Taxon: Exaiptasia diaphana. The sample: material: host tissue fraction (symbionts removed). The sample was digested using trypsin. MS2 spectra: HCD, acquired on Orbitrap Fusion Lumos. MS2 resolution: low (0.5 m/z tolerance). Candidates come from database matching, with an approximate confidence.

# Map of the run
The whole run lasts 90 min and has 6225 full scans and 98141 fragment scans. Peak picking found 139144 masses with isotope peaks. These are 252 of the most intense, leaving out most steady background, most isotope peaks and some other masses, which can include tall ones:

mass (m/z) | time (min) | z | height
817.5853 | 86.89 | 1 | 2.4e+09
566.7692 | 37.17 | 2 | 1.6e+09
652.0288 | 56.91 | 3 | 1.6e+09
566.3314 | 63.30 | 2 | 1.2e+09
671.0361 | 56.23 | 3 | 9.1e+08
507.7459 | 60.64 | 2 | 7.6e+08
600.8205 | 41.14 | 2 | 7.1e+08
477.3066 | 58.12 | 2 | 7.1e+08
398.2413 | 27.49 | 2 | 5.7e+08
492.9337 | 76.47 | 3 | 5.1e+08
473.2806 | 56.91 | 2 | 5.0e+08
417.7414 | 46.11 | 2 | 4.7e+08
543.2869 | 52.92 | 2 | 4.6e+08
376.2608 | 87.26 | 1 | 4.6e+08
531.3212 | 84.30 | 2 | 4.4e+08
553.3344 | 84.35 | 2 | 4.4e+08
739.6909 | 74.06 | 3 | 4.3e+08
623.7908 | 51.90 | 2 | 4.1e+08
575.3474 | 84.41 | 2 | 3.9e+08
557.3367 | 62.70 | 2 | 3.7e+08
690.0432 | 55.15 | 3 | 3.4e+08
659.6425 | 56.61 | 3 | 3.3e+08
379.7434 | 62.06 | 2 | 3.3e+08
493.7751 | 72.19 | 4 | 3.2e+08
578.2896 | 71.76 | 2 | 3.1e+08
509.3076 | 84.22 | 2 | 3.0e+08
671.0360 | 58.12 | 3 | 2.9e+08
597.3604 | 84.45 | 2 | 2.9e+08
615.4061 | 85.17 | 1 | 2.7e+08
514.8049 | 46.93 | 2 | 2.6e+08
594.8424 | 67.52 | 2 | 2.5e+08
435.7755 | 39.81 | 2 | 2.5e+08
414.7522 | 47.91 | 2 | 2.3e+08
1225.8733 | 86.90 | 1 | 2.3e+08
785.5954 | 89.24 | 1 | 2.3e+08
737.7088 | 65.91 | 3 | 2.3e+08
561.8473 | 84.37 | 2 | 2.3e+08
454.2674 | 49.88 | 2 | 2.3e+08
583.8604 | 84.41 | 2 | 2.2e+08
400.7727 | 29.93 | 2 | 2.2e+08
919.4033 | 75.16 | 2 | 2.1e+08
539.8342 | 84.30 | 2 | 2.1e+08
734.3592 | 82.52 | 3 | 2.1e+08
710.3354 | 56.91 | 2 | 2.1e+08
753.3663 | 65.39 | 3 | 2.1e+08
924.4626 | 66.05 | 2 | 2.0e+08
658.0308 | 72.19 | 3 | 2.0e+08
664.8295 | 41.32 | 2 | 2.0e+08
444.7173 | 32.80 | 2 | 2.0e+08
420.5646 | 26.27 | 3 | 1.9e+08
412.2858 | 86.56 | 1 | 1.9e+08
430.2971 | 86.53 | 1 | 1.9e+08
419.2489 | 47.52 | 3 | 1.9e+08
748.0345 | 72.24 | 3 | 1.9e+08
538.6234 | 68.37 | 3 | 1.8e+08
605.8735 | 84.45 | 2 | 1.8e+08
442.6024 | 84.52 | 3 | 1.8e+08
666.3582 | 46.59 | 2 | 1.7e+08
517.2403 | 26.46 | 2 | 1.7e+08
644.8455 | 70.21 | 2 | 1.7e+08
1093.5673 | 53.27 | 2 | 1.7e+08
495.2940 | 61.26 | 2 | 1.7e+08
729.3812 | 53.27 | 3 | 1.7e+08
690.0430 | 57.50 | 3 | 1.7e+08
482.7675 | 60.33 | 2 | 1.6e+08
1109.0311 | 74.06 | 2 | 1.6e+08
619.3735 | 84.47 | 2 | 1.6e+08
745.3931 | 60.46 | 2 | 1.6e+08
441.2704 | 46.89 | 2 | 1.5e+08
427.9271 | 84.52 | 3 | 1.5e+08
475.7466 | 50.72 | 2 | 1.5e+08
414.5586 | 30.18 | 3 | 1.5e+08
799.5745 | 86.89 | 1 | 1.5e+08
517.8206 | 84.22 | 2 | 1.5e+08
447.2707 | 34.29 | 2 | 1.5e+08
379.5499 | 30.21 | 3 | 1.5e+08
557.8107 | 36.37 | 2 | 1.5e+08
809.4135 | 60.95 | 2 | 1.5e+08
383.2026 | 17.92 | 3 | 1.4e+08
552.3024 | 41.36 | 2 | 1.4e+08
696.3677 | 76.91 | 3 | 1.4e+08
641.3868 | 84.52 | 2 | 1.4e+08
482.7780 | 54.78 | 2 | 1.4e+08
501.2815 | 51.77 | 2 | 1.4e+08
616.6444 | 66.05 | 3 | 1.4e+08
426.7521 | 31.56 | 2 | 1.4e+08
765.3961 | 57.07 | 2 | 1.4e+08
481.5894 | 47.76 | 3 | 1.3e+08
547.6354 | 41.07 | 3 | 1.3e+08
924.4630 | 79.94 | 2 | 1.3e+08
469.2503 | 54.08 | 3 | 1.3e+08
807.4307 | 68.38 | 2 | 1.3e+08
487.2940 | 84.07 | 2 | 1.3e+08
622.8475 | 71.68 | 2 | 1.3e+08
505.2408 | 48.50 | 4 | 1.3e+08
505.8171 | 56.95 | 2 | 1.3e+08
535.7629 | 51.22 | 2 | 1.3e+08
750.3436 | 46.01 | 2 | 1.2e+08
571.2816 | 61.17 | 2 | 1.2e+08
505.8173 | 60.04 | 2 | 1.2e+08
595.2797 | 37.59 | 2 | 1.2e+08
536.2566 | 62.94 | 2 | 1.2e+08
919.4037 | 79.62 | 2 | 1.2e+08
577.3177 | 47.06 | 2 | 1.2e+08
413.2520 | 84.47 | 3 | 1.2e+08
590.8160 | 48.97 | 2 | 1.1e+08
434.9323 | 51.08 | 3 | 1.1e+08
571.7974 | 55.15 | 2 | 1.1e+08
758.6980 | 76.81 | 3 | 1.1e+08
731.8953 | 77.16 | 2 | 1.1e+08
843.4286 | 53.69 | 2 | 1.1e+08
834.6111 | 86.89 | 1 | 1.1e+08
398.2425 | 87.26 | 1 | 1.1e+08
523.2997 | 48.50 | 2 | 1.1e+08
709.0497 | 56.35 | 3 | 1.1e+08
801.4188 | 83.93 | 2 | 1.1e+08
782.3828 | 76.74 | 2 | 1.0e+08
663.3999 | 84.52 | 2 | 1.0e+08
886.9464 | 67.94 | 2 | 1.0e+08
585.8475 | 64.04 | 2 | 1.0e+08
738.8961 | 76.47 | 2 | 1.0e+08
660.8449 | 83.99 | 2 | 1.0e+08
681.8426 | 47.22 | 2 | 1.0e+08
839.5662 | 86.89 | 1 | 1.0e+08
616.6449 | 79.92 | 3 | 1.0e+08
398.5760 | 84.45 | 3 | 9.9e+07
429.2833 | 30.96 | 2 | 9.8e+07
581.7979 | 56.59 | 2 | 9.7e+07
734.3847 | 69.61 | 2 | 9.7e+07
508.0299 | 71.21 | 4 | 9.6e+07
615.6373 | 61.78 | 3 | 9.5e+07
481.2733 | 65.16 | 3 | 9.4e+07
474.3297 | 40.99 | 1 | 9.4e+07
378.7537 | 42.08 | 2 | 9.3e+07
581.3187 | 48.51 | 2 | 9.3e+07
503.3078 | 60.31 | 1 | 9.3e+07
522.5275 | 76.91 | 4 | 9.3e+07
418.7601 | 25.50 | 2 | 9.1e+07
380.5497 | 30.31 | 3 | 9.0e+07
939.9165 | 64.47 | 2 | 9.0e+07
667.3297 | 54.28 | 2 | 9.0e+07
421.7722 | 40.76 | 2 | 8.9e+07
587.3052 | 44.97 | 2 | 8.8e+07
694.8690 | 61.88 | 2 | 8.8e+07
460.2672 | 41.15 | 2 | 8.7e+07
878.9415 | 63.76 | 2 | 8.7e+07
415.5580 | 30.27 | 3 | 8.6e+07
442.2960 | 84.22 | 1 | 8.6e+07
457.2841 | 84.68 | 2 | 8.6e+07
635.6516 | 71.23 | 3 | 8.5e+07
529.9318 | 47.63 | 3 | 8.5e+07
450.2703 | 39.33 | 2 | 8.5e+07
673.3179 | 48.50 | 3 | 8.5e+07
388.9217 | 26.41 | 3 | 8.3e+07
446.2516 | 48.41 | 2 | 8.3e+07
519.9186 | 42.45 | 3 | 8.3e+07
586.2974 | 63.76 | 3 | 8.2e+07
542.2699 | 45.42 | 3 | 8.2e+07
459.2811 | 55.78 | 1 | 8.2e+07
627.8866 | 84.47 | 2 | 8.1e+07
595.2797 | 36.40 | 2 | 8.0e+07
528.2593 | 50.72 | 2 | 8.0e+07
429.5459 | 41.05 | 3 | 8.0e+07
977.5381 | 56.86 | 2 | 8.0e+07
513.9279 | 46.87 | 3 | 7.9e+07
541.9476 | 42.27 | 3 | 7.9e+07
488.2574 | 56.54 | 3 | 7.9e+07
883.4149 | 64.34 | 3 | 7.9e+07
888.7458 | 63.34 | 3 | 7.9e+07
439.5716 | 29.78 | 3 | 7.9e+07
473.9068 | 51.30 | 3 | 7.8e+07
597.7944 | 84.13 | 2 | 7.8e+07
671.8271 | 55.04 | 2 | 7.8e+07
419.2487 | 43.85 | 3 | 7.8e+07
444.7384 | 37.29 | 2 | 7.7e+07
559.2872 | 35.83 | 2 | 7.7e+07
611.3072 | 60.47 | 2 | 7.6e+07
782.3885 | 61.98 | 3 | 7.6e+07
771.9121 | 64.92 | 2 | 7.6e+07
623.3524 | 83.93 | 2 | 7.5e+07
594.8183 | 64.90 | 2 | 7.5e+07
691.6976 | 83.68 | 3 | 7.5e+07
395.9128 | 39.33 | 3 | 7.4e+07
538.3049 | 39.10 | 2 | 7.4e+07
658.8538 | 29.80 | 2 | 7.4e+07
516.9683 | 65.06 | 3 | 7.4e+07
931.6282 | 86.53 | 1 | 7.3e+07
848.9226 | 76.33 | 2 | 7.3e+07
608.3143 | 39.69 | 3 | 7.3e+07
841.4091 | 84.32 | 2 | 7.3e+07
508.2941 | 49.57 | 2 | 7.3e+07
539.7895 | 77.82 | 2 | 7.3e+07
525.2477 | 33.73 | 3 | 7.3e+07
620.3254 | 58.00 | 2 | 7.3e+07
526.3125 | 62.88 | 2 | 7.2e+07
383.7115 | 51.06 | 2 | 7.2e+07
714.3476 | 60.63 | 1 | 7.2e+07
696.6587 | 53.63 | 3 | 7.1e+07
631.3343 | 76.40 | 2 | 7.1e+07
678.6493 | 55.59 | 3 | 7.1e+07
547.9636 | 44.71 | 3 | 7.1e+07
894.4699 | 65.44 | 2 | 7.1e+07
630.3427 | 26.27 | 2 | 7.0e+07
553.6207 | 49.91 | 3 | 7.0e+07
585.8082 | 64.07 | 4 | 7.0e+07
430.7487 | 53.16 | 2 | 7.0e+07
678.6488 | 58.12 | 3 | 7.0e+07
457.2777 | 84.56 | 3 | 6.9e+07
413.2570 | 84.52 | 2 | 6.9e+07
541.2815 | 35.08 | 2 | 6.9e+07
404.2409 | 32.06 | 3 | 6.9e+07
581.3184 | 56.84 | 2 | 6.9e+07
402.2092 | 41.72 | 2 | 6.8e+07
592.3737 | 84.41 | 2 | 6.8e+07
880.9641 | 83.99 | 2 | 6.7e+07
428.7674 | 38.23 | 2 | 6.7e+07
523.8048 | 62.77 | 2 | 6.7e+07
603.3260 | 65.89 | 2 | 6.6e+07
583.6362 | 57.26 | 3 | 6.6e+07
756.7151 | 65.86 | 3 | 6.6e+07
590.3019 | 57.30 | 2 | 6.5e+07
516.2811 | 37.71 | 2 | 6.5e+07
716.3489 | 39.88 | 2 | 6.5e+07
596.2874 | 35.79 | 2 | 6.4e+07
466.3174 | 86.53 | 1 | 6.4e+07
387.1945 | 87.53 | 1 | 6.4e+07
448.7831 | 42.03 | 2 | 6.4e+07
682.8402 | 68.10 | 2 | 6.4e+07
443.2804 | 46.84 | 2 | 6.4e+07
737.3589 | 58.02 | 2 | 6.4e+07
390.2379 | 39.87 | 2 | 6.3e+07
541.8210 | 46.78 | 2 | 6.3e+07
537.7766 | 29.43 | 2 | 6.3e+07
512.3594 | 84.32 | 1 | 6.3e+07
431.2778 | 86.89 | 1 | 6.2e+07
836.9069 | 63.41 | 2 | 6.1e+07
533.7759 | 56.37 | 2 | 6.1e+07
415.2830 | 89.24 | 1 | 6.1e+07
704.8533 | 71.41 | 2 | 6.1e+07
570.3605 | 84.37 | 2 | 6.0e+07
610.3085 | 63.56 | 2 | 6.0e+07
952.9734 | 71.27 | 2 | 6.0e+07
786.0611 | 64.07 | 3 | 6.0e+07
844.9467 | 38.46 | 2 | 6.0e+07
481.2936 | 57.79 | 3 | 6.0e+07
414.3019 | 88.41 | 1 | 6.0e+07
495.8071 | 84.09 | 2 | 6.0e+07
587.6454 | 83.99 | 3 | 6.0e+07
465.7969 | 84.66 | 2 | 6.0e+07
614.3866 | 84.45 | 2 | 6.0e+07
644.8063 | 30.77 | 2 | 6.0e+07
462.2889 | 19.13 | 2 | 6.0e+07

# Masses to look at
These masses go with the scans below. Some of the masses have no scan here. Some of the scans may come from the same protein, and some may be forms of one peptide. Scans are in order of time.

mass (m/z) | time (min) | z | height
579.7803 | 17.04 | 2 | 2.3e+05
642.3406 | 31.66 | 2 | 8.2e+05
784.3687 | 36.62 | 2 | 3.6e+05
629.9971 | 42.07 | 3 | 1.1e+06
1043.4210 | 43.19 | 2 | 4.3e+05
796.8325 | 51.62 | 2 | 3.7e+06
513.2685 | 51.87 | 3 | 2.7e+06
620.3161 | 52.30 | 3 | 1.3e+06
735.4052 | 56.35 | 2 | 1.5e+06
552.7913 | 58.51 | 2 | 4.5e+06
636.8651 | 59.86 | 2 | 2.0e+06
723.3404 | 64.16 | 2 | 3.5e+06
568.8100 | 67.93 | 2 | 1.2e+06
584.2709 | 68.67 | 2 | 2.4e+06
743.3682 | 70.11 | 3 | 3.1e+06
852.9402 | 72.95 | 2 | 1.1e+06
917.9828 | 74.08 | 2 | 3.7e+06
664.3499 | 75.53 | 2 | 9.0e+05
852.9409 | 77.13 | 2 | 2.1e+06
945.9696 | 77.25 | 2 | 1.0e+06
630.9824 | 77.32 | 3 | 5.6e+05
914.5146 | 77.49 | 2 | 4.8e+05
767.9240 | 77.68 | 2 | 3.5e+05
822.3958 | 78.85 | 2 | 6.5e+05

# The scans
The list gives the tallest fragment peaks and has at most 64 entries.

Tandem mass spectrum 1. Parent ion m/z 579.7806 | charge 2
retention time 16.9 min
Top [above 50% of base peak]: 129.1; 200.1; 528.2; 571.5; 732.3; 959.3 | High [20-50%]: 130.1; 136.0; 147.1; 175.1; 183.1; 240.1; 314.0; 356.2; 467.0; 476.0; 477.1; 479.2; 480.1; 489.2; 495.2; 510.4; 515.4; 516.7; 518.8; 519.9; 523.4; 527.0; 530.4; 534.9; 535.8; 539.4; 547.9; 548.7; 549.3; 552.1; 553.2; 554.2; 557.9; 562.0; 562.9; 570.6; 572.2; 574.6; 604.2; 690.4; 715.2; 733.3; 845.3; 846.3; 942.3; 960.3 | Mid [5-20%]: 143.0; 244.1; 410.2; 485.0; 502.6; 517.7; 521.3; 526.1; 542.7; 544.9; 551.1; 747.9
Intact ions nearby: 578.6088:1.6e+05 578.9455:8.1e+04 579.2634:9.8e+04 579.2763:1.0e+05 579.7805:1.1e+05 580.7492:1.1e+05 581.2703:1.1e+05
Peptide candidates: {"AQNLQDENAR": "99%"}
Labelled peaks: 959.3 (y8), 200.1 (b2), 732.3 (y6), 845.3 (y7), 960.3 (y8 iso1), 604.2 (y5), 570.6 (prec-H2O^2+), 183.1 (b2-NH3), 314.0 (b3), 733.3 (y6 iso1), 489.2 (y4), 846.3 (y7 iso1), 175.1 (y1), 480.1 (y8^2+), 715.2 (y6-NH3), 942.3 (y8-NH3), 410.2 (b4-NH3)

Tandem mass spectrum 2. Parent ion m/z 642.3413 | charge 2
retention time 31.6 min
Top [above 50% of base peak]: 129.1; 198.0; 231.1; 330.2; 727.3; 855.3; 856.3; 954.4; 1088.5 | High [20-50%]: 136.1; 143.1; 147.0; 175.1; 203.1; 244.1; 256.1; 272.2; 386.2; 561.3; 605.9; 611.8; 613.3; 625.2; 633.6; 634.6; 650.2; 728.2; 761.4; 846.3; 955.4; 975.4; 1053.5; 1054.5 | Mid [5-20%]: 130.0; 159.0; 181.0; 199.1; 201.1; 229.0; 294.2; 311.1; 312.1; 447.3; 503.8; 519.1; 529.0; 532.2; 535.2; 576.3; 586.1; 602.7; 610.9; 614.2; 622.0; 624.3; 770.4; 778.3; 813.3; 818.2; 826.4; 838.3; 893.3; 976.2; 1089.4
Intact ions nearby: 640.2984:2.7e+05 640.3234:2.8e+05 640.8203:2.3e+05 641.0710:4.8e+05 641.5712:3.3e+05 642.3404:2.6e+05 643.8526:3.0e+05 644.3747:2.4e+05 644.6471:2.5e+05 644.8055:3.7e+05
Peptide candidates: {"TEVVQNNLNPR": "99%"}
Labelled peaks: 231.1 (b2), 855.3 (y7), 954.4 (y8), 330.2 (b3), 856.3 (y7 iso1), 727.3 (y6), 1053.5 (y9), 955.4 (y8 iso1), 272.2 (y2), 203.1 (a2), 633.6 (prec-H2O^2+), 175.1 (y1), 613.3 (y5), 1054.5 (y9 iso1), 728.2 (y6 iso1), 386.2 (y3), 838.3 (y7-NH3), 312.1 (b3-H2O)

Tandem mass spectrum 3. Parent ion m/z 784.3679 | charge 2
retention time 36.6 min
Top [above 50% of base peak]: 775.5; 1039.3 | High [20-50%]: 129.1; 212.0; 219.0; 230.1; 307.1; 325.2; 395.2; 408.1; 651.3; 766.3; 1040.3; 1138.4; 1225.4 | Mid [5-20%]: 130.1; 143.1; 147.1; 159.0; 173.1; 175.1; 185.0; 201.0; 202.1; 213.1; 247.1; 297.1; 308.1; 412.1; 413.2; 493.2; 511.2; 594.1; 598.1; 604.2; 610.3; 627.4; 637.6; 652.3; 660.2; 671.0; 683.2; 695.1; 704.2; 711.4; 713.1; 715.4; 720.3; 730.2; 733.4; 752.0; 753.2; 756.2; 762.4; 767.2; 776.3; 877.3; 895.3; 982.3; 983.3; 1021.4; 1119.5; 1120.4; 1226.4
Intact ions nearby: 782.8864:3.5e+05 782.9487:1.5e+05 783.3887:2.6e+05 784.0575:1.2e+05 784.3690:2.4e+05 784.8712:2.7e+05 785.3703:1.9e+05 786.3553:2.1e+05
Peptide candidates: {"QTISVGSEDGSVTC(+57.02)K": "99%"}
Labelled peaks: 1039.3 (y10), 775.5 (prec-H2O^2+), 1040.3 (y10 iso1), 766.3 (y7), 1225.4 (y12), 408.1 (y3), 129.1 (y1-H2O), 651.3 (y6), 1138.4 (y11), 230.1 (b2), 325.2 (b3-H2O), 212.0 (b2-H2O), 307.1 (y2), 767.2 (y7 iso1), 1226.4 (y12 iso1), 982.3 (y9), 412.1 (b4-H2O), 895.3 (y8), 877.3 (y8-H2O), 147.1 (y1), 652.3 (y6 iso1), 511.2 (b5-H2O), 720.3 (y14^2+), 202.1 (a2), 983.3 (y9 iso1), 1021.4 (y10-H2O), 594.1 (y5)

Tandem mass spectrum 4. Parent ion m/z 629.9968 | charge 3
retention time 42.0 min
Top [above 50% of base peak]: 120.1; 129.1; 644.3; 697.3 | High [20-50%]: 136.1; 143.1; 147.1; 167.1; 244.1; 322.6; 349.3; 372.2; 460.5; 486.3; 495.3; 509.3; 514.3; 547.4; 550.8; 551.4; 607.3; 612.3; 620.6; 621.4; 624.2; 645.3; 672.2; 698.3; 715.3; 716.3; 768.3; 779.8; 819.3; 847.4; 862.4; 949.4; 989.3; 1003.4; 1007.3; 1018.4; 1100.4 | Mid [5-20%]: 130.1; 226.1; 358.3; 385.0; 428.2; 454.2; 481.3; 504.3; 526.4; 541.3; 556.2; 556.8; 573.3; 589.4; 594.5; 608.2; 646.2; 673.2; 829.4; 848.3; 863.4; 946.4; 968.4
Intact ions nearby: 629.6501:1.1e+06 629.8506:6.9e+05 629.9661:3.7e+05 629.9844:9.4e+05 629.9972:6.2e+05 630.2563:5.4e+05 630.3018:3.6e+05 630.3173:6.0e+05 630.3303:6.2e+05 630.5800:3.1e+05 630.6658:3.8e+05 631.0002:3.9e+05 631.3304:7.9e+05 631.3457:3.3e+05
Peptide candidates: {"H(+57.02)GTGVYFTSIAPNKNPK": "65%"}
Labelled peaks: 120.1 (immonium F), 129.1 (y1-H2O), 697.3 (y6), 847.4 (y16^2+), 672.2 (b6), 768.3 (y7 or y14^2+), 862.4 (b16-H2O^2+), 509.3 (b5), 136.1 (immonium Y), 698.3 (y6 iso1), 486.3 (y4), 147.1 (y1), 495.3 (b9-H2O^2+), 624.2 (prec-H2O^3+), 819.3 (b7 or y15^2+), 244.1 (y2), 349.3 (y6^2+), 167.1 (a1), 968.4 (y9), 673.2 (b6 iso1), 481.3 (a5), 358.3 (y3), 226.1 (y2-H2O), 504.3 (b9^2+), 526.4 (y10-H2O^2+)

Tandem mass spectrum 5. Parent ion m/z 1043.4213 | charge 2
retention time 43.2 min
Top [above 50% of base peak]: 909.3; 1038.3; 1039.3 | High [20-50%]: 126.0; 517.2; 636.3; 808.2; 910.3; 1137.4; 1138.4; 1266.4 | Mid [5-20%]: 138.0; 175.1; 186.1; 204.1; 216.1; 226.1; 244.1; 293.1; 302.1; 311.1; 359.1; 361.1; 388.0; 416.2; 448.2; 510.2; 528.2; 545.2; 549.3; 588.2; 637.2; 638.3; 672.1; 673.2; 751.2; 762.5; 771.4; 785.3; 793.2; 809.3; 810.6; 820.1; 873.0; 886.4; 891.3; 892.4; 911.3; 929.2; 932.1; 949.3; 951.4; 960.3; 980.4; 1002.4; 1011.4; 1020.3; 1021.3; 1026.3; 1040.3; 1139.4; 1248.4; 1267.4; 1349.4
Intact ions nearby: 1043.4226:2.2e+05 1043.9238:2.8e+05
Peptide candidates: {"NEDGEQM(+15.99)EVETGDSTSWR": "99%"}
Labelled peaks: 1038.3 (y9), 909.3 (y8), 1039.3 (y9 iso1), 1137.4 (y10), 808.2 (y7), 636.3 (y5), 910.3 (y8 iso1), 1138.4 (y10 iso1), 1266.4 (y11), 809.3 (y7 iso1), 1020.3 (y9-H2O), 244.1 (b2), 175.1 (y1), 637.2 (y5 iso1), 448.2 (y3), 751.2 (y6), 1267.4 (y11 iso1), 216.1 (a2), 545.2 (b5), 949.3 (b8), 361.1 (y2), 549.3 (y4), 820.1 (b7), 359.1 (b3), 528.2 (b5-NH3), 891.3 (y8-H2O), 416.2 (b4), 388.0 (a4), 226.1 (b2-H2O), 771.4 (y13^2+), 1248.4 (y11-H2O), 673.2 (b6), 932.1 (b8-NH3)

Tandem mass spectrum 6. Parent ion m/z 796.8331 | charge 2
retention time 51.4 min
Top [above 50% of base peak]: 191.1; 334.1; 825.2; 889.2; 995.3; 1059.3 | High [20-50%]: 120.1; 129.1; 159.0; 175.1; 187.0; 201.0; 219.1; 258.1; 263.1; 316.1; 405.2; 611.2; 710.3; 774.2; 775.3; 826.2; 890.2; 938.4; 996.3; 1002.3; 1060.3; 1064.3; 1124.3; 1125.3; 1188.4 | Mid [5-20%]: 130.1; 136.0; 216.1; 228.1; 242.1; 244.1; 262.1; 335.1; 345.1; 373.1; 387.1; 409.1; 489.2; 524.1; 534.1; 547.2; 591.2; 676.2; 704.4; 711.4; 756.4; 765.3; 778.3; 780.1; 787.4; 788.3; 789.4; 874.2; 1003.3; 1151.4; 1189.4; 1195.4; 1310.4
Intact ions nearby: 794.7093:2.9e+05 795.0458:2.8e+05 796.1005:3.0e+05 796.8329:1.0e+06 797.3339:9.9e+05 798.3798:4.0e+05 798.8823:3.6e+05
Peptide candidates: {"AFDAEGIDYSDM(+15.99)SR": "99%"}
Labelled peaks: 889.2 (y7), 334.1 (b3), 1059.3 (y9), 191.1 (a2), 774.2 (y6), 120.1 (immonium F), 1060.3 (y9 iso1), 890.2 (y7 iso1), 611.2 (y5), 219.1 (b2), 1188.4 (y10), 775.3 (y6 iso1), 1002.3 (y8), 201.0 (b2-H2O), 316.1 (b3-H2O), 175.1 (y1), 405.2 (b4), 409.1 (y3), 136.0 (immonium Y), 387.1 (b4-H2O), 1189.4 (y10 iso1), 591.2 (b6), 524.1 (y4), 534.1 (b5), 1003.3 (y8 iso1), 244.1 (y2-H2O), 262.1 (y2)

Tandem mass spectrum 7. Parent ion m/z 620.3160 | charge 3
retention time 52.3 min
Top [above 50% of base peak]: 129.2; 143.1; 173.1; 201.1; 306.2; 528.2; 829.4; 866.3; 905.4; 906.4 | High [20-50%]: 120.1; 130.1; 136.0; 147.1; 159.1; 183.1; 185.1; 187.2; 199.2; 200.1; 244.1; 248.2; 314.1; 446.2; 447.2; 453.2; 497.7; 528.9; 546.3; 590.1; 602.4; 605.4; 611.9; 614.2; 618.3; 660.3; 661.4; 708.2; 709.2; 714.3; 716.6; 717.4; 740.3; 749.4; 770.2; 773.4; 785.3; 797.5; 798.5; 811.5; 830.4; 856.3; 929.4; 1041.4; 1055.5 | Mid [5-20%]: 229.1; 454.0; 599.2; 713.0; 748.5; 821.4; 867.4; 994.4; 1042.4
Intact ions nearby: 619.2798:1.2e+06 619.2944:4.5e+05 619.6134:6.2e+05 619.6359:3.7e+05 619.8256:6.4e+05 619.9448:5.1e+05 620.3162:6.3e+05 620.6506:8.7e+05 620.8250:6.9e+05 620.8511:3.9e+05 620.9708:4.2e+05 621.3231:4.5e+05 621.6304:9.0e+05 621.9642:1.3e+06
Peptide candidates: {"SILLNNYDDAGHVVNSK": "99%"}
Labelled peaks: 129.2 (y1-H2O), 173.1 (a2), 201.1 (b2), 136.0 (immonium Y), 183.1 (b2-H2O), 773.4 (y14^2+), 147.1 (y1), 447.2 (y4), 314.1 (b3), 811.5 (y8), 740.3 (y7), 1041.4 (y10), 546.3 (y5), 1042.4 (y10 iso1)

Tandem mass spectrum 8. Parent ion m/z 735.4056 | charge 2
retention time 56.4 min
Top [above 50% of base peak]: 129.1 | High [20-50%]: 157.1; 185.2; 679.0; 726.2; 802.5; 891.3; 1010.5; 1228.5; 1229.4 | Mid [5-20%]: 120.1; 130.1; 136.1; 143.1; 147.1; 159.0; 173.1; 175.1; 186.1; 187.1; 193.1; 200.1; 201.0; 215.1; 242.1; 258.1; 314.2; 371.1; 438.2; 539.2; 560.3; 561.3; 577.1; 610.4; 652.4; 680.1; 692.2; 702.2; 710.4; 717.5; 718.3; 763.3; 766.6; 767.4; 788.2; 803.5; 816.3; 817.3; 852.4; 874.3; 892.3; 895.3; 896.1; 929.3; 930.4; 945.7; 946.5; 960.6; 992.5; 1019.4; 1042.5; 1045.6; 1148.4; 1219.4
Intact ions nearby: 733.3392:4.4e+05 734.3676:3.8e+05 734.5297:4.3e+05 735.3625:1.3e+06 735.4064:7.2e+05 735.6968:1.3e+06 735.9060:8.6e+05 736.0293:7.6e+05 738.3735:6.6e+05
Peptide candidates: {"LKGELLNYTFGSK": "99%"}
Labelled peaks: 129.1 (y1-H2O), 1228.5 (y11), 679.0 (y12^2+), 726.2 (prec-H2O^2+), 1229.4 (y11 iso1), 929.3 (y8), 136.1 (immonium Y), 120.1 (immonium F), 816.3 (y7), 242.1 (b2), 438.2 (y4), 1042.5 (y9), 147.1 (y1), 702.2 (y6), 539.2 (y5), 930.4 (y8 iso1)

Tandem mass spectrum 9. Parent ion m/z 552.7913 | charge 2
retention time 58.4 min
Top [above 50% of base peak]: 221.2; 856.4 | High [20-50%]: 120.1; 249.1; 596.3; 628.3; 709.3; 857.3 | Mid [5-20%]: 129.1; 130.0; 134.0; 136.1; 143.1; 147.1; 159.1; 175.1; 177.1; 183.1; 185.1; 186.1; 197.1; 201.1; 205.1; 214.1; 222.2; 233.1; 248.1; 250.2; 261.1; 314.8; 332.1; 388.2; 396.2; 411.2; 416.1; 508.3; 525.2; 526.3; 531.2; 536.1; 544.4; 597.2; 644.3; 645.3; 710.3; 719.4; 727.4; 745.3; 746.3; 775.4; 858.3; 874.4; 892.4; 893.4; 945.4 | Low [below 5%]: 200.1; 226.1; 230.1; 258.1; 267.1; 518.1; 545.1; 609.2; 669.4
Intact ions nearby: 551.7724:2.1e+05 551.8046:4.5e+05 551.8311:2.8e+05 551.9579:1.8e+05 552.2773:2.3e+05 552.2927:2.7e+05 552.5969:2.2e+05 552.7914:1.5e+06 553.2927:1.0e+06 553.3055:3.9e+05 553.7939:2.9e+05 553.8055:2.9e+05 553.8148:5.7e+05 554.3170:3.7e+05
Peptide candidates: {"TFFIANYTK": "99%"}
Labelled peaks: 221.2 (a2), 856.4 (y7), 249.1 (b2), 120.1 (immonium F), 596.3 (y5), 709.3 (y6), 129.1 (y1-H2O), 136.1 (immonium Y), 710.3 (y6 iso1), 525.2 (y4), 597.2 (y5 iso1), 396.2 (b3), 147.1 (y1), 411.2 (y3), 248.1 (y2), 508.3 (y4-NH3), 526.3 (y4 iso1), 230.1 (y2-H2O)

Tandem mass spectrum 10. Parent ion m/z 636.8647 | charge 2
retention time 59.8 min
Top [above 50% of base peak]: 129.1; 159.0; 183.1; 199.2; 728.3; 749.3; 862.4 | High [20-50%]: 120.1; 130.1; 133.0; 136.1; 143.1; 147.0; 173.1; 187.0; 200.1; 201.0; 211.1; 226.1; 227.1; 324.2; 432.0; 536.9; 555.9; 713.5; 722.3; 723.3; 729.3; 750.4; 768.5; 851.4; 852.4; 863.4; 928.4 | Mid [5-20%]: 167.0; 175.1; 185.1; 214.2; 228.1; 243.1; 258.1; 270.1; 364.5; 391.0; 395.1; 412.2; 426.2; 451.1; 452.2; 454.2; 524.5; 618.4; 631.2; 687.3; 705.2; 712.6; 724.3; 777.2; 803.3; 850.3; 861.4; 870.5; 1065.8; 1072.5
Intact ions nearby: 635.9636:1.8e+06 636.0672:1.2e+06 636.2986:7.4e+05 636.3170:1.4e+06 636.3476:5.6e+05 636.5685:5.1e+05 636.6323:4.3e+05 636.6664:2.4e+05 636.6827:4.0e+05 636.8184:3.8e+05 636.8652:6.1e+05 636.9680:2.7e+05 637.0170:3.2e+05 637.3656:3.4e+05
Peptide candidates: {"AEPILPVGSVYK": "90%"}
Labelled peaks: 749.3 (y7), 862.4 (y8), 129.1 (y1-H2O), 183.1 (b2-H2O), 750.4 (y7 iso1), 536.9 (y10^2+), 173.1 (a2), 136.1 (immonium Y), 863.4 (y8 iso1), 201.0 (b2), 147.0 (y1), 432.0 (y8^2+), 1072.5 (y10), 270.1 (a3)

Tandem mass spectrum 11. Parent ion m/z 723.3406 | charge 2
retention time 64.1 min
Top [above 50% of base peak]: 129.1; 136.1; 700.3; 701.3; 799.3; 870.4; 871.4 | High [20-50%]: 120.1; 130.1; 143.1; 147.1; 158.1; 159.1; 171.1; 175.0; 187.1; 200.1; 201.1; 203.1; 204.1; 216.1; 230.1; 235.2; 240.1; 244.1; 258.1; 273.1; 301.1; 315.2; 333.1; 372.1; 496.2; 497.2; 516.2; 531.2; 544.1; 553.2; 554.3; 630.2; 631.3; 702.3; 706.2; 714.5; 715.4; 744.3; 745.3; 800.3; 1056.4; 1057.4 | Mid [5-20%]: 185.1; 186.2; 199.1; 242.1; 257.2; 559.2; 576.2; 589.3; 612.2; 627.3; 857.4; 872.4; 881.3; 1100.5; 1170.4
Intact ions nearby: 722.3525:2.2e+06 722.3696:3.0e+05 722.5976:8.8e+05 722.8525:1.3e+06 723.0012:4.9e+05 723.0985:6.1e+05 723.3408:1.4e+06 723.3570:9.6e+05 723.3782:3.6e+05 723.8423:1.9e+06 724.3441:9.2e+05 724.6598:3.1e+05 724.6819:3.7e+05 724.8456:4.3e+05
Peptide candidates: {"SSTNWAVFGYEGK": "99%"}
Labelled peaks: 870.4 (y8), 700.3 (y6), 799.3 (y7), 129.1 (y1-H2O), 136.1 (immonium Y), 871.4 (y8 iso1), 701.3 (y6 iso1), 159.1 (immonium W), 553.2 (y5), 800.3 (y7 iso1), 258.1 (b3-H2O), 204.1 (y2), 1056.4 (y9), 120.1 (immonium F), 147.1 (y1), 1057.4 (y9 iso1), 175.0 (b2), 333.1 (y3), 315.2 (y3-H2O), 372.1 (b4-H2O), 496.2 (y4), 554.3 (y5 iso1), 630.2 (b6-NH3), 187.1 (y2-NH3), 714.5 (prec-H2O^2+), 186.2 (y2-H2O), 559.2 (b5-NH3), 1170.4 (y10), 576.2 (b5)

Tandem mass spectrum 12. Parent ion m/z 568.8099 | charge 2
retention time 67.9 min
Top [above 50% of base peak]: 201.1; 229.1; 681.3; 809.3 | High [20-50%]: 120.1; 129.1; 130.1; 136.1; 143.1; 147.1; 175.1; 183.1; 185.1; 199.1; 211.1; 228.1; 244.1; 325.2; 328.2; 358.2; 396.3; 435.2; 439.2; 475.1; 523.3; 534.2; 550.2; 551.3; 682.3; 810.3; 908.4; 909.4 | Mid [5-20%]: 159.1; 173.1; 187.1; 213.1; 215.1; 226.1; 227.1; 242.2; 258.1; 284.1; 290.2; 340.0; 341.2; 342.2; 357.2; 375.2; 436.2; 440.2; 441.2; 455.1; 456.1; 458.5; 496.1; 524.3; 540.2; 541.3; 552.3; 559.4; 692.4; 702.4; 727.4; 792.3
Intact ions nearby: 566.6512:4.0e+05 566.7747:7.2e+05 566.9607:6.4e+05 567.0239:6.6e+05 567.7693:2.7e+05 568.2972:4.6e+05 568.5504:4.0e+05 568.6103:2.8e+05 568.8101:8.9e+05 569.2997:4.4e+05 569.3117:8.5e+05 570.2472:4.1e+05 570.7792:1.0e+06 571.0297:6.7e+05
Peptide candidates: {"DIVQFVPYR": "99%"}
Labelled peaks: 201.1 (a2), 681.3 (y5), 809.3 (y6), 229.1 (b2), 120.1 (immonium F), 435.2 (y3), 908.4 (y7), 534.2 (y4), 810.3 (y6 iso1), 682.3 (y5 iso1), 136.1 (immonium Y), 439.2 (b4-NH3), 175.1 (y1), 211.1 (b2-H2O), 909.4 (y7 iso1), 328.2 (b3), 792.3 (y6-NH3), 436.2 (y3 iso1), 456.1 (b4), 341.2 (y5^2+), 702.4 (b6)

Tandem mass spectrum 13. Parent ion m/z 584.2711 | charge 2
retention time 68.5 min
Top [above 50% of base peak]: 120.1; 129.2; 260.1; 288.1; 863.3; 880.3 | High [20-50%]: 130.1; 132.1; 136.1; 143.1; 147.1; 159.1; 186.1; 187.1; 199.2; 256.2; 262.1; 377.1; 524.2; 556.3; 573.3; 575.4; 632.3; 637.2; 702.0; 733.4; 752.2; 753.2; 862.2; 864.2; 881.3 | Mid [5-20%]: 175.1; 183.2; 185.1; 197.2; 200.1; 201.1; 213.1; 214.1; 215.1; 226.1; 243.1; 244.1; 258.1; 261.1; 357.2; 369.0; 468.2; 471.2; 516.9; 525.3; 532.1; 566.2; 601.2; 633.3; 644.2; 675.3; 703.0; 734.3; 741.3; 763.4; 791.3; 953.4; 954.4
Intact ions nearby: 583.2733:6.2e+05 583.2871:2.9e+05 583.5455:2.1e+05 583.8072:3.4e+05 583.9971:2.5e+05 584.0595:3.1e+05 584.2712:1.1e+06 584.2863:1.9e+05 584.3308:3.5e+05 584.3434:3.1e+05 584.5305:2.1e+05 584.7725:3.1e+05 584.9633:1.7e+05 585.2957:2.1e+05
Peptide candidates: {"TWQDIFDDK": "99%"}
Labelled peaks: 260.1 (a2), 880.3 (y7), 288.1 (b2), 120.1 (immonium F), 752.2 (y6), 881.3 (y7 iso1), 524.2 (y4), 262.1 (y2), 159.1 (immonium W), 147.1 (y1), 575.4 (prec-H2O^2+), 377.1 (y3), 637.2 (y5), 753.2 (y6 iso1), 763.4 (a6), 644.2 (b5), 791.3 (b6)

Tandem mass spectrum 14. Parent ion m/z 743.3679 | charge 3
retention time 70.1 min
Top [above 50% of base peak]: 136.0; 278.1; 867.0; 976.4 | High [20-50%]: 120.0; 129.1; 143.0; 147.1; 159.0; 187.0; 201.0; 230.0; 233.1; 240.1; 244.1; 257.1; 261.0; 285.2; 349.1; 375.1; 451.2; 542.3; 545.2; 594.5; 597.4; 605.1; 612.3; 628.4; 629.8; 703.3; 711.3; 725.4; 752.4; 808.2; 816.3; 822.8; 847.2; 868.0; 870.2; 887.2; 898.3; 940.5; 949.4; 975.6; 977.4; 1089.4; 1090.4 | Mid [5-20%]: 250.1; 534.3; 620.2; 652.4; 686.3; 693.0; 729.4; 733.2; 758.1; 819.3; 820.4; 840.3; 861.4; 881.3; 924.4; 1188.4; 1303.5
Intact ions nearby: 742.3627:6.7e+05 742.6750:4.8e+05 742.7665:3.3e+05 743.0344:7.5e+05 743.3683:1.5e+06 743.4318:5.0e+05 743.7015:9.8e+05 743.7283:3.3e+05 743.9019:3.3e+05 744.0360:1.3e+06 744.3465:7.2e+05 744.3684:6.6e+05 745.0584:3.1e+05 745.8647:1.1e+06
Peptide candidates: {"YNAFTQSIDVIENKDDLSR": "99%"}
Labelled peaks: 136.0 (immonium Y), 867.0 (y15^2+), 976.4 (y8), 278.1 (b2), 940.5 (y16^2+), 1089.4 (y9), 752.4 (y13^2+), 977.4 (y8 iso1), 349.1 (b3), 725.4 (b6), 120.0 (immonium F), 1090.4 (y9 iso1), 375.1 (y3), 847.2 (y7), 545.2 (y9^2+), 261.0 (b2-NH3), 816.3 (y14^2+), 244.1 (y2-H2O), 870.2 (b15^2+), 605.1 (y5), 1303.5 (y11), 250.1 (a2), 733.2 (y6), 652.4 (y11^2+), 1188.4 (y10)

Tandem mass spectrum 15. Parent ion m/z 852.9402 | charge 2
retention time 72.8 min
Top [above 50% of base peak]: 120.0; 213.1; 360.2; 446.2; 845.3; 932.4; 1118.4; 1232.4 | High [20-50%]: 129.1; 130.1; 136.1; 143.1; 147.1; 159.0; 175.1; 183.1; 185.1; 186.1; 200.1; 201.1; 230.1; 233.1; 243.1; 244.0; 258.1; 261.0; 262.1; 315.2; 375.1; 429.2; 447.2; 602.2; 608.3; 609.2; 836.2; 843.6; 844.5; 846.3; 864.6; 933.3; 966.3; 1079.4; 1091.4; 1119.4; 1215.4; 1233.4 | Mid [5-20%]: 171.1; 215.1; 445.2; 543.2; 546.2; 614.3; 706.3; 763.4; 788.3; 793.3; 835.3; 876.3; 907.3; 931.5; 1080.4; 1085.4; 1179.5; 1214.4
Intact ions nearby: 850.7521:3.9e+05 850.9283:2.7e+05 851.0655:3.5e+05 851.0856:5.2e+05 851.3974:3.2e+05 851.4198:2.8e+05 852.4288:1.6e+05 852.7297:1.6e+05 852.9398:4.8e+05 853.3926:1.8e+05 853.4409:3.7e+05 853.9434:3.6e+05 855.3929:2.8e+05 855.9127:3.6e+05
Peptide candidates: {"IVFINWSGE(+57.02)GVPSSR": "75%"}
Labelled peaks: 446.2 (y4), 932.4 (y9), 120.0 (immonium F), 213.1 (b2), 1232.4 (y11), 845.3 (y8), 1118.4 (y10), 360.2 (b3), 1233.4 (y11 iso1), 185.1 (a2), 1119.4 (y10 iso1), 933.3 (y9 iso1), 175.1 (y1), 159.0 (immonium W), 602.2 (y6), 447.2 (y4 iso1), 846.3 (y8 iso1), 1215.4 (y11-NH3), 262.1 (y2), 429.2 (y4-NH3), 445.2 (a4), 1085.4 (b9-H2O), 1214.4 (y11-H2O), 788.3 (y7)

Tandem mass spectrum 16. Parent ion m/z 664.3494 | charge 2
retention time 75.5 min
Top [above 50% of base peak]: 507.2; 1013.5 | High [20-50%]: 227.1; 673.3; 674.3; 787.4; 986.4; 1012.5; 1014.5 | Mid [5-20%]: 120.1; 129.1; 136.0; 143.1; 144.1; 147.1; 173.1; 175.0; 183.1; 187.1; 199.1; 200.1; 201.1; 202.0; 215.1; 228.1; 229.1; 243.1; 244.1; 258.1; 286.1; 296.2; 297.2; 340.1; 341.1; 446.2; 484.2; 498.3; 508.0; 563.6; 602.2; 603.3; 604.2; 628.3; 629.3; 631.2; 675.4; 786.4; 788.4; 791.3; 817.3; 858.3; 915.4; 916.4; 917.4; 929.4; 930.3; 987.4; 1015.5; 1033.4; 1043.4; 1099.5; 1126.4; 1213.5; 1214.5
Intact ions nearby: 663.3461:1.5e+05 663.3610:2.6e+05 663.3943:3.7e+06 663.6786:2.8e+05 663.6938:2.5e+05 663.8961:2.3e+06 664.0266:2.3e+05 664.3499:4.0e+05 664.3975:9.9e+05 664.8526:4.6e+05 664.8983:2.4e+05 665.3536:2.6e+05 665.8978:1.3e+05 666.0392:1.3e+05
Peptide candidates: {"LDLGANLFSSYK": "90%"}
Labelled peaks: 986.4 (y9), 201.1 (a2), 120.1 (immonium F), 136.0 (immonium Y), 987.4 (y9 iso1), 229.1 (b2), 631.2 (y5), 129.1 (y1-H2O), 1099.5 (y10), 858.3 (y7), 1214.5 (y11), 484.2 (y4), 147.1 (y1), 929.4 (y8)

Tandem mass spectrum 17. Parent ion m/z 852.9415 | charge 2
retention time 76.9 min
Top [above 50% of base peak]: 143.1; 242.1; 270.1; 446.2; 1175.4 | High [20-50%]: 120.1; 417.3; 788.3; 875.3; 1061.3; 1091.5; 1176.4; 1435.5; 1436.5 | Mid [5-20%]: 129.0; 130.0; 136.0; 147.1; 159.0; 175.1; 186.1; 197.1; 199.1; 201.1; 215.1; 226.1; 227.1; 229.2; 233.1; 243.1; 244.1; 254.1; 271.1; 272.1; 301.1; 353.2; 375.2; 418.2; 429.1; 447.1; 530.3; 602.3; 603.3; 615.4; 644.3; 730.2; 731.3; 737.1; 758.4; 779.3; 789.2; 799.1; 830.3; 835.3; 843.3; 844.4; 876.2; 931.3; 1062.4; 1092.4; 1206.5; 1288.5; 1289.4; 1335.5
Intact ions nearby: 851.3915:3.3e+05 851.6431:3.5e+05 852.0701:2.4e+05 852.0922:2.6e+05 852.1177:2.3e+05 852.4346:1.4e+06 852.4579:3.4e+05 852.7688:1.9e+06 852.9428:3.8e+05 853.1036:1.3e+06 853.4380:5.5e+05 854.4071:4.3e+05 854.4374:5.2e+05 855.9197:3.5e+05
Peptide candidates: {"(+57.02)-IVFINWSGEGVPSSR": "70%"}
Labelled peaks: 143.1 (a1), 242.1 (a2), 270.1 (b2), 446.2 (y4), 1175.4 (y11), 417.3 (b3), 875.3 (y9), 1435.5 (y13), 1061.3 (y10), 1176.4 (y11 iso1), 120.1 (immonium F), 788.3 (y8), 1436.5 (y13 iso1), 876.2 (y9 iso1), 602.3 (y6), 1288.5 (y12), 1062.4 (y10 iso1), 830.3 (b6), 175.1 (y1), 447.1 (y4 iso1), 159.0 (immonium W), 418.2 (b3 iso1), 530.3 (b4), 429.1 (y4-NH3 or y9-H2O^2+), 789.2 (y8 iso1), 1289.4 (y12 iso1), 644.3 (b5), 731.3 (y7)

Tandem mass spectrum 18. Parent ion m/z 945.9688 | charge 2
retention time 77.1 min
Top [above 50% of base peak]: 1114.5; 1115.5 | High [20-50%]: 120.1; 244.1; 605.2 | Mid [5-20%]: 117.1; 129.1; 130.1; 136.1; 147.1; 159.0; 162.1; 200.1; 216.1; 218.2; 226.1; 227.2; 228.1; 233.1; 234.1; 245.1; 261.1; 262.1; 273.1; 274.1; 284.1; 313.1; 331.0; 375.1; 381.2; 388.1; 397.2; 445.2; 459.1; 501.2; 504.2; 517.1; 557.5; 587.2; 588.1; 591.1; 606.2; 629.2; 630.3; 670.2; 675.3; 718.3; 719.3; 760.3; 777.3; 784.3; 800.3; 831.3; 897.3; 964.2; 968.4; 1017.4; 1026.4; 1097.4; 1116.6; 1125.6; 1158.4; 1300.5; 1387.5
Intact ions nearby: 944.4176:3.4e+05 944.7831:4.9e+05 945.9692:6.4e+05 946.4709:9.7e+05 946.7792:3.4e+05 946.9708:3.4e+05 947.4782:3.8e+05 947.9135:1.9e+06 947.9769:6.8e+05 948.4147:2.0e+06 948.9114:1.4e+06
Peptide candidates: {"LFNESGEPGEIIC(+57.02)NLAK": "99%"}
Labelled peaks: 1114.5 (y10), 1115.5 (y10 iso1), 605.2 (y5), 120.1 (immonium F), 718.3 (y6), 233.1 (a2), 831.3 (y7), 261.1 (b2), 375.1 (b3), 331.0 (y3), 129.1 (y1-H2O), 1017.4 (y9), 1097.4 (y10-NH3), 147.1 (y1), 313.1 (y3-H2O), 777.3 (b7), 1387.5 (y13), 1300.5 (y12), 760.3 (b7-NH3), 445.2 (y4), 587.2 (y5-H2O), 200.1 (y2-H2O), 218.2 (y2), 591.1 (b5), 719.3 (y6 iso1), 504.2 (b4), 630.3 (b6-H2O), 606.2 (y5 iso1)

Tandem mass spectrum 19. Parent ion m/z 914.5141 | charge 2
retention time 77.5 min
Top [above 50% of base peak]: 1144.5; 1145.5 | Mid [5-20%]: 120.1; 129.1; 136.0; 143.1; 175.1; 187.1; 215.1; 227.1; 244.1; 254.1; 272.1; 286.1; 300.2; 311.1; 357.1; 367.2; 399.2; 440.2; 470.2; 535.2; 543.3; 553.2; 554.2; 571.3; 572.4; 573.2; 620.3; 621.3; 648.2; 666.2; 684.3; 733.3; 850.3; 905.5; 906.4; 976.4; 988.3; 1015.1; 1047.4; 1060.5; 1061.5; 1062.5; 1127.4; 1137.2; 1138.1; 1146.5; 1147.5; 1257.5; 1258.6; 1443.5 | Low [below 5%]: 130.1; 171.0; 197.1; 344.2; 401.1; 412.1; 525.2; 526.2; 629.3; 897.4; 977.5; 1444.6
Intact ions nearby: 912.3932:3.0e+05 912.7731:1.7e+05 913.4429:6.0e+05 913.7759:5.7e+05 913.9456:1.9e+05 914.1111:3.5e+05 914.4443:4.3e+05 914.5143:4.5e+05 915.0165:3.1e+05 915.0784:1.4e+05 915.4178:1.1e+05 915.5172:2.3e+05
Peptide candidates: {"GLTIGELPAGSVIGTSSLR": "99%"}
Labelled peaks: 1144.5 (y12), 1145.5 (y12 iso1), 553.2 (b6-H2O), 272.1 (b3), 143.1 (a2), 254.1 (b3-H2O), 620.3 (y6), 1257.5 (y13), 733.3 (y7), 976.4 (y10), 367.2 (b4-H2O), 666.2 (b7-H2O), 1258.6 (y13 iso1), 175.1 (y1), 244.1 (a3), 905.5 (prec-H2O^2+), 571.3 (b6), 684.3 (b7), 543.3 (a6), 1047.4 (y11), 977.5 (y10 iso1), 171.0 (b2), 629.3 (y13^2+)

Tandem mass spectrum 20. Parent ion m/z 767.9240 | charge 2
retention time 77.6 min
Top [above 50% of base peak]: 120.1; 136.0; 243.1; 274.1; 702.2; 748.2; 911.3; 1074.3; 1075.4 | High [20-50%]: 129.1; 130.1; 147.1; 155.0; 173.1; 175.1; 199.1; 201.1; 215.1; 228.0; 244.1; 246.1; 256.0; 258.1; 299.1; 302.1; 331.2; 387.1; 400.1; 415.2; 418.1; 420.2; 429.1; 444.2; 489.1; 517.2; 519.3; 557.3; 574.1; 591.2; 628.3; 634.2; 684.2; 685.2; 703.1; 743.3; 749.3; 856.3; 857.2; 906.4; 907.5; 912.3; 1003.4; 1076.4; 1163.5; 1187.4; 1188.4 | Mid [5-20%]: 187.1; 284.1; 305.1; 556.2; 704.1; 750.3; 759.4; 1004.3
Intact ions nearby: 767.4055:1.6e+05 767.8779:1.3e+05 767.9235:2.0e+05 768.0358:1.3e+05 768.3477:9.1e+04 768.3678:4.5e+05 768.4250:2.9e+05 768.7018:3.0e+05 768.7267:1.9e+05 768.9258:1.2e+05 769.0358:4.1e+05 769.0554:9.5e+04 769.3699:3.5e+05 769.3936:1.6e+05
Peptide candidates: {"LEESGIYDAIILAK": "99%"}
Labelled peaks: 136.0 (immonium Y), 243.1 (b2), 215.1 (a2), 906.4 (y8), 129.1 (y1-H2O), 444.2 (y4), 557.3 (y5), 628.3 (y6), 743.3 (y7), 147.1 (y1), 1163.5 (y11), 331.2 (y3)

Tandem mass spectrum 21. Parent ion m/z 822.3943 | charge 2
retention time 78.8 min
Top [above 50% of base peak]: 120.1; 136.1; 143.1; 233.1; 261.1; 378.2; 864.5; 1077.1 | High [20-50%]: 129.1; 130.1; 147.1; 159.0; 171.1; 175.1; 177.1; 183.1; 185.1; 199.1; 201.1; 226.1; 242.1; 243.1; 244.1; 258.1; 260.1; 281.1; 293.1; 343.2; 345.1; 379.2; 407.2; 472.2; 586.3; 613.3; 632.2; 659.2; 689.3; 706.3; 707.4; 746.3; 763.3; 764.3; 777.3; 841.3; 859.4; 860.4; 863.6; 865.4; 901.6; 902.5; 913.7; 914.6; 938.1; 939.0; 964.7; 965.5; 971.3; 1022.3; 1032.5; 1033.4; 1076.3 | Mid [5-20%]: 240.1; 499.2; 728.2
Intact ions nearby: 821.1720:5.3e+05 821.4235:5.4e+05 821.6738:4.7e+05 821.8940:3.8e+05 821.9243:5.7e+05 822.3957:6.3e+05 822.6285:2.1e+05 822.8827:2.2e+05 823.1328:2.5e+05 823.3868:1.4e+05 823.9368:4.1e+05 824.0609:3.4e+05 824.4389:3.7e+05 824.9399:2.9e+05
Peptide candidates: {"LSGLQC(+57.02)SIYENPYV selected as M+1": "98%"}
Labelled peaks: 136.1 (immonium Y), 378.2 (y3), 859.4 (b8), 281.1 (y2), 746.3 (b7), 343.2 (a4), 258.1 (b3), 1022.3 (b9), 379.2 (y3 iso1), 659.2 (b6), 183.1 (b2-H2O), 201.1 (b2), 841.3 (b8-H2O), 728.2 (b7-H2O), 499.2 (b5), 240.1 (b3-H2O)

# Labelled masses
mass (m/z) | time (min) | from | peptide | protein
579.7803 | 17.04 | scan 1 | AQNLQDENAR | G domain-containing protein (A0A913XES7)
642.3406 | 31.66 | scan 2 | TEVVQNNLNPR | C2 domain-containing protein (A0A913WS35)
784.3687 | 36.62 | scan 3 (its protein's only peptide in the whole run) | QTISVGSEDGSVTC(+57.02)K | Metalloendopeptidase (A0A913XSD9) (rests on one peptide)
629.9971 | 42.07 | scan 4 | H(+57.02)GTGVYFTSIAPNKNPK (uncertain) | Tox-ART-HYD1 domain-containing protein (A0A913X212), if the peptide is right
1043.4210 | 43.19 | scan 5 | NEDGEQM(+15.99)EVETGDSTSWR | G domain-containing protein (A0A913XES7)
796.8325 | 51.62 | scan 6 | AFDAEGIDYSDM(+15.99)SR | G domain-containing protein (A0A913XES7)
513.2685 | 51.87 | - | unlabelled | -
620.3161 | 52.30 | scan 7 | SILLNNYDDAGHVVNSK | Tox-ART-HYD1 domain-containing protein (A0A913X212)
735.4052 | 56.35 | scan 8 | LKGELLNYTFGSK | G domain-containing protein (A0A913XES7)
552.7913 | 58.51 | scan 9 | TFFIANYTK | G domain-containing protein (A0A913XES7)
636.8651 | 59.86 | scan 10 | AEPILPVGSVYK | Coactosin-like protein (A0A913WXF2)
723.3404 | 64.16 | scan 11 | SSTNWAVFGYEGK | Coactosin-like protein (A0A913WXF2)
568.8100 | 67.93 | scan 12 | DIVQFVPYR | C2 domain-containing protein (A0A913WS35)
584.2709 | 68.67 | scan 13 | TWQDIFDDK | Coactosin-like protein (A0A913WXF2)
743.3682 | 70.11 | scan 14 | YNAFTQSIDVIENKDDLSR | phenylalanine 4-monooxygenase (A0A913X3U7)
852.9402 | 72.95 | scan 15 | IVFINWSGE(+57.02)GVPSSR (uncertain) | Coactosin-like protein (A0A913WXF2), if the peptide is right
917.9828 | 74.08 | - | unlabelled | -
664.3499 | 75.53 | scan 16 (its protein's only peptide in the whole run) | LDLGANLFSSYK | Uncharacterized protein (A0A913YA94) (rests on one peptide)
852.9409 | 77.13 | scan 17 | (+57.02)-IVFINWSGEGVPSSR (uncertain) | Coactosin-like protein (A0A913WXF2), if the peptide is right
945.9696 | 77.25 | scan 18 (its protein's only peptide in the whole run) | LFNESGEPGEIIC(+57.02)NLAK | UspA domain-containing protein (A0A913Y4P8) (rests on one peptide)
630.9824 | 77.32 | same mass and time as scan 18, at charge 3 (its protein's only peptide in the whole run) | LFNESGEPGEIIC(+57.02)NLAK | UspA domain-containing protein (A0A913Y4P8) (rests on one peptide)
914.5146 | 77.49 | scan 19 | GLTIGELPAGSVIGTSSLR | hydroxymethylbilane synthase (A0A913YLW4)
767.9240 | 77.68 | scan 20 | LEESGIYDAIILAK | hydroxymethylbilane synthase (A0A913YLW4)
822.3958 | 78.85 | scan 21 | LSGLQC(+57.02)SIYENPYV selected as M+1 | Tox-ART-HYD1 domain-containing protein (A0A913X212)

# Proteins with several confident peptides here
- Scans 1, 5, 6, 8 and 9: 5 peptides of G domain-containing protein (A0A913XES7). These scans cover residues 62-71, 101-113, 118-131, 221-238 and 317-325 of its 435 residues.
- Scans 2 and 12: 2 peptides of C2 domain-containing protein (A0A913WS35). These scans cover residues 195-205 and 499-507 of its 555 residues.
- Scans 7 and 21: 2 peptides of Tox-ART-HYD1 domain-containing protein (A0A913X212). These scans cover residues 55-71 and 110-123 of its 123 residues. Scan 4 may belong here too.
- Scans 10, 11 and 13: 3 peptides of Coactosin-like protein (A0A913WXF2). These scans cover residues 15-36 and 150-161 of its 576 residues. Scans 15 and 17 may belong here too.
- Scans 19 and 20: 2 peptides of hydroxymethylbilane synthase (A0A913YLW4). These scans cover residues 116-134 and 162-175 of its 347 residues.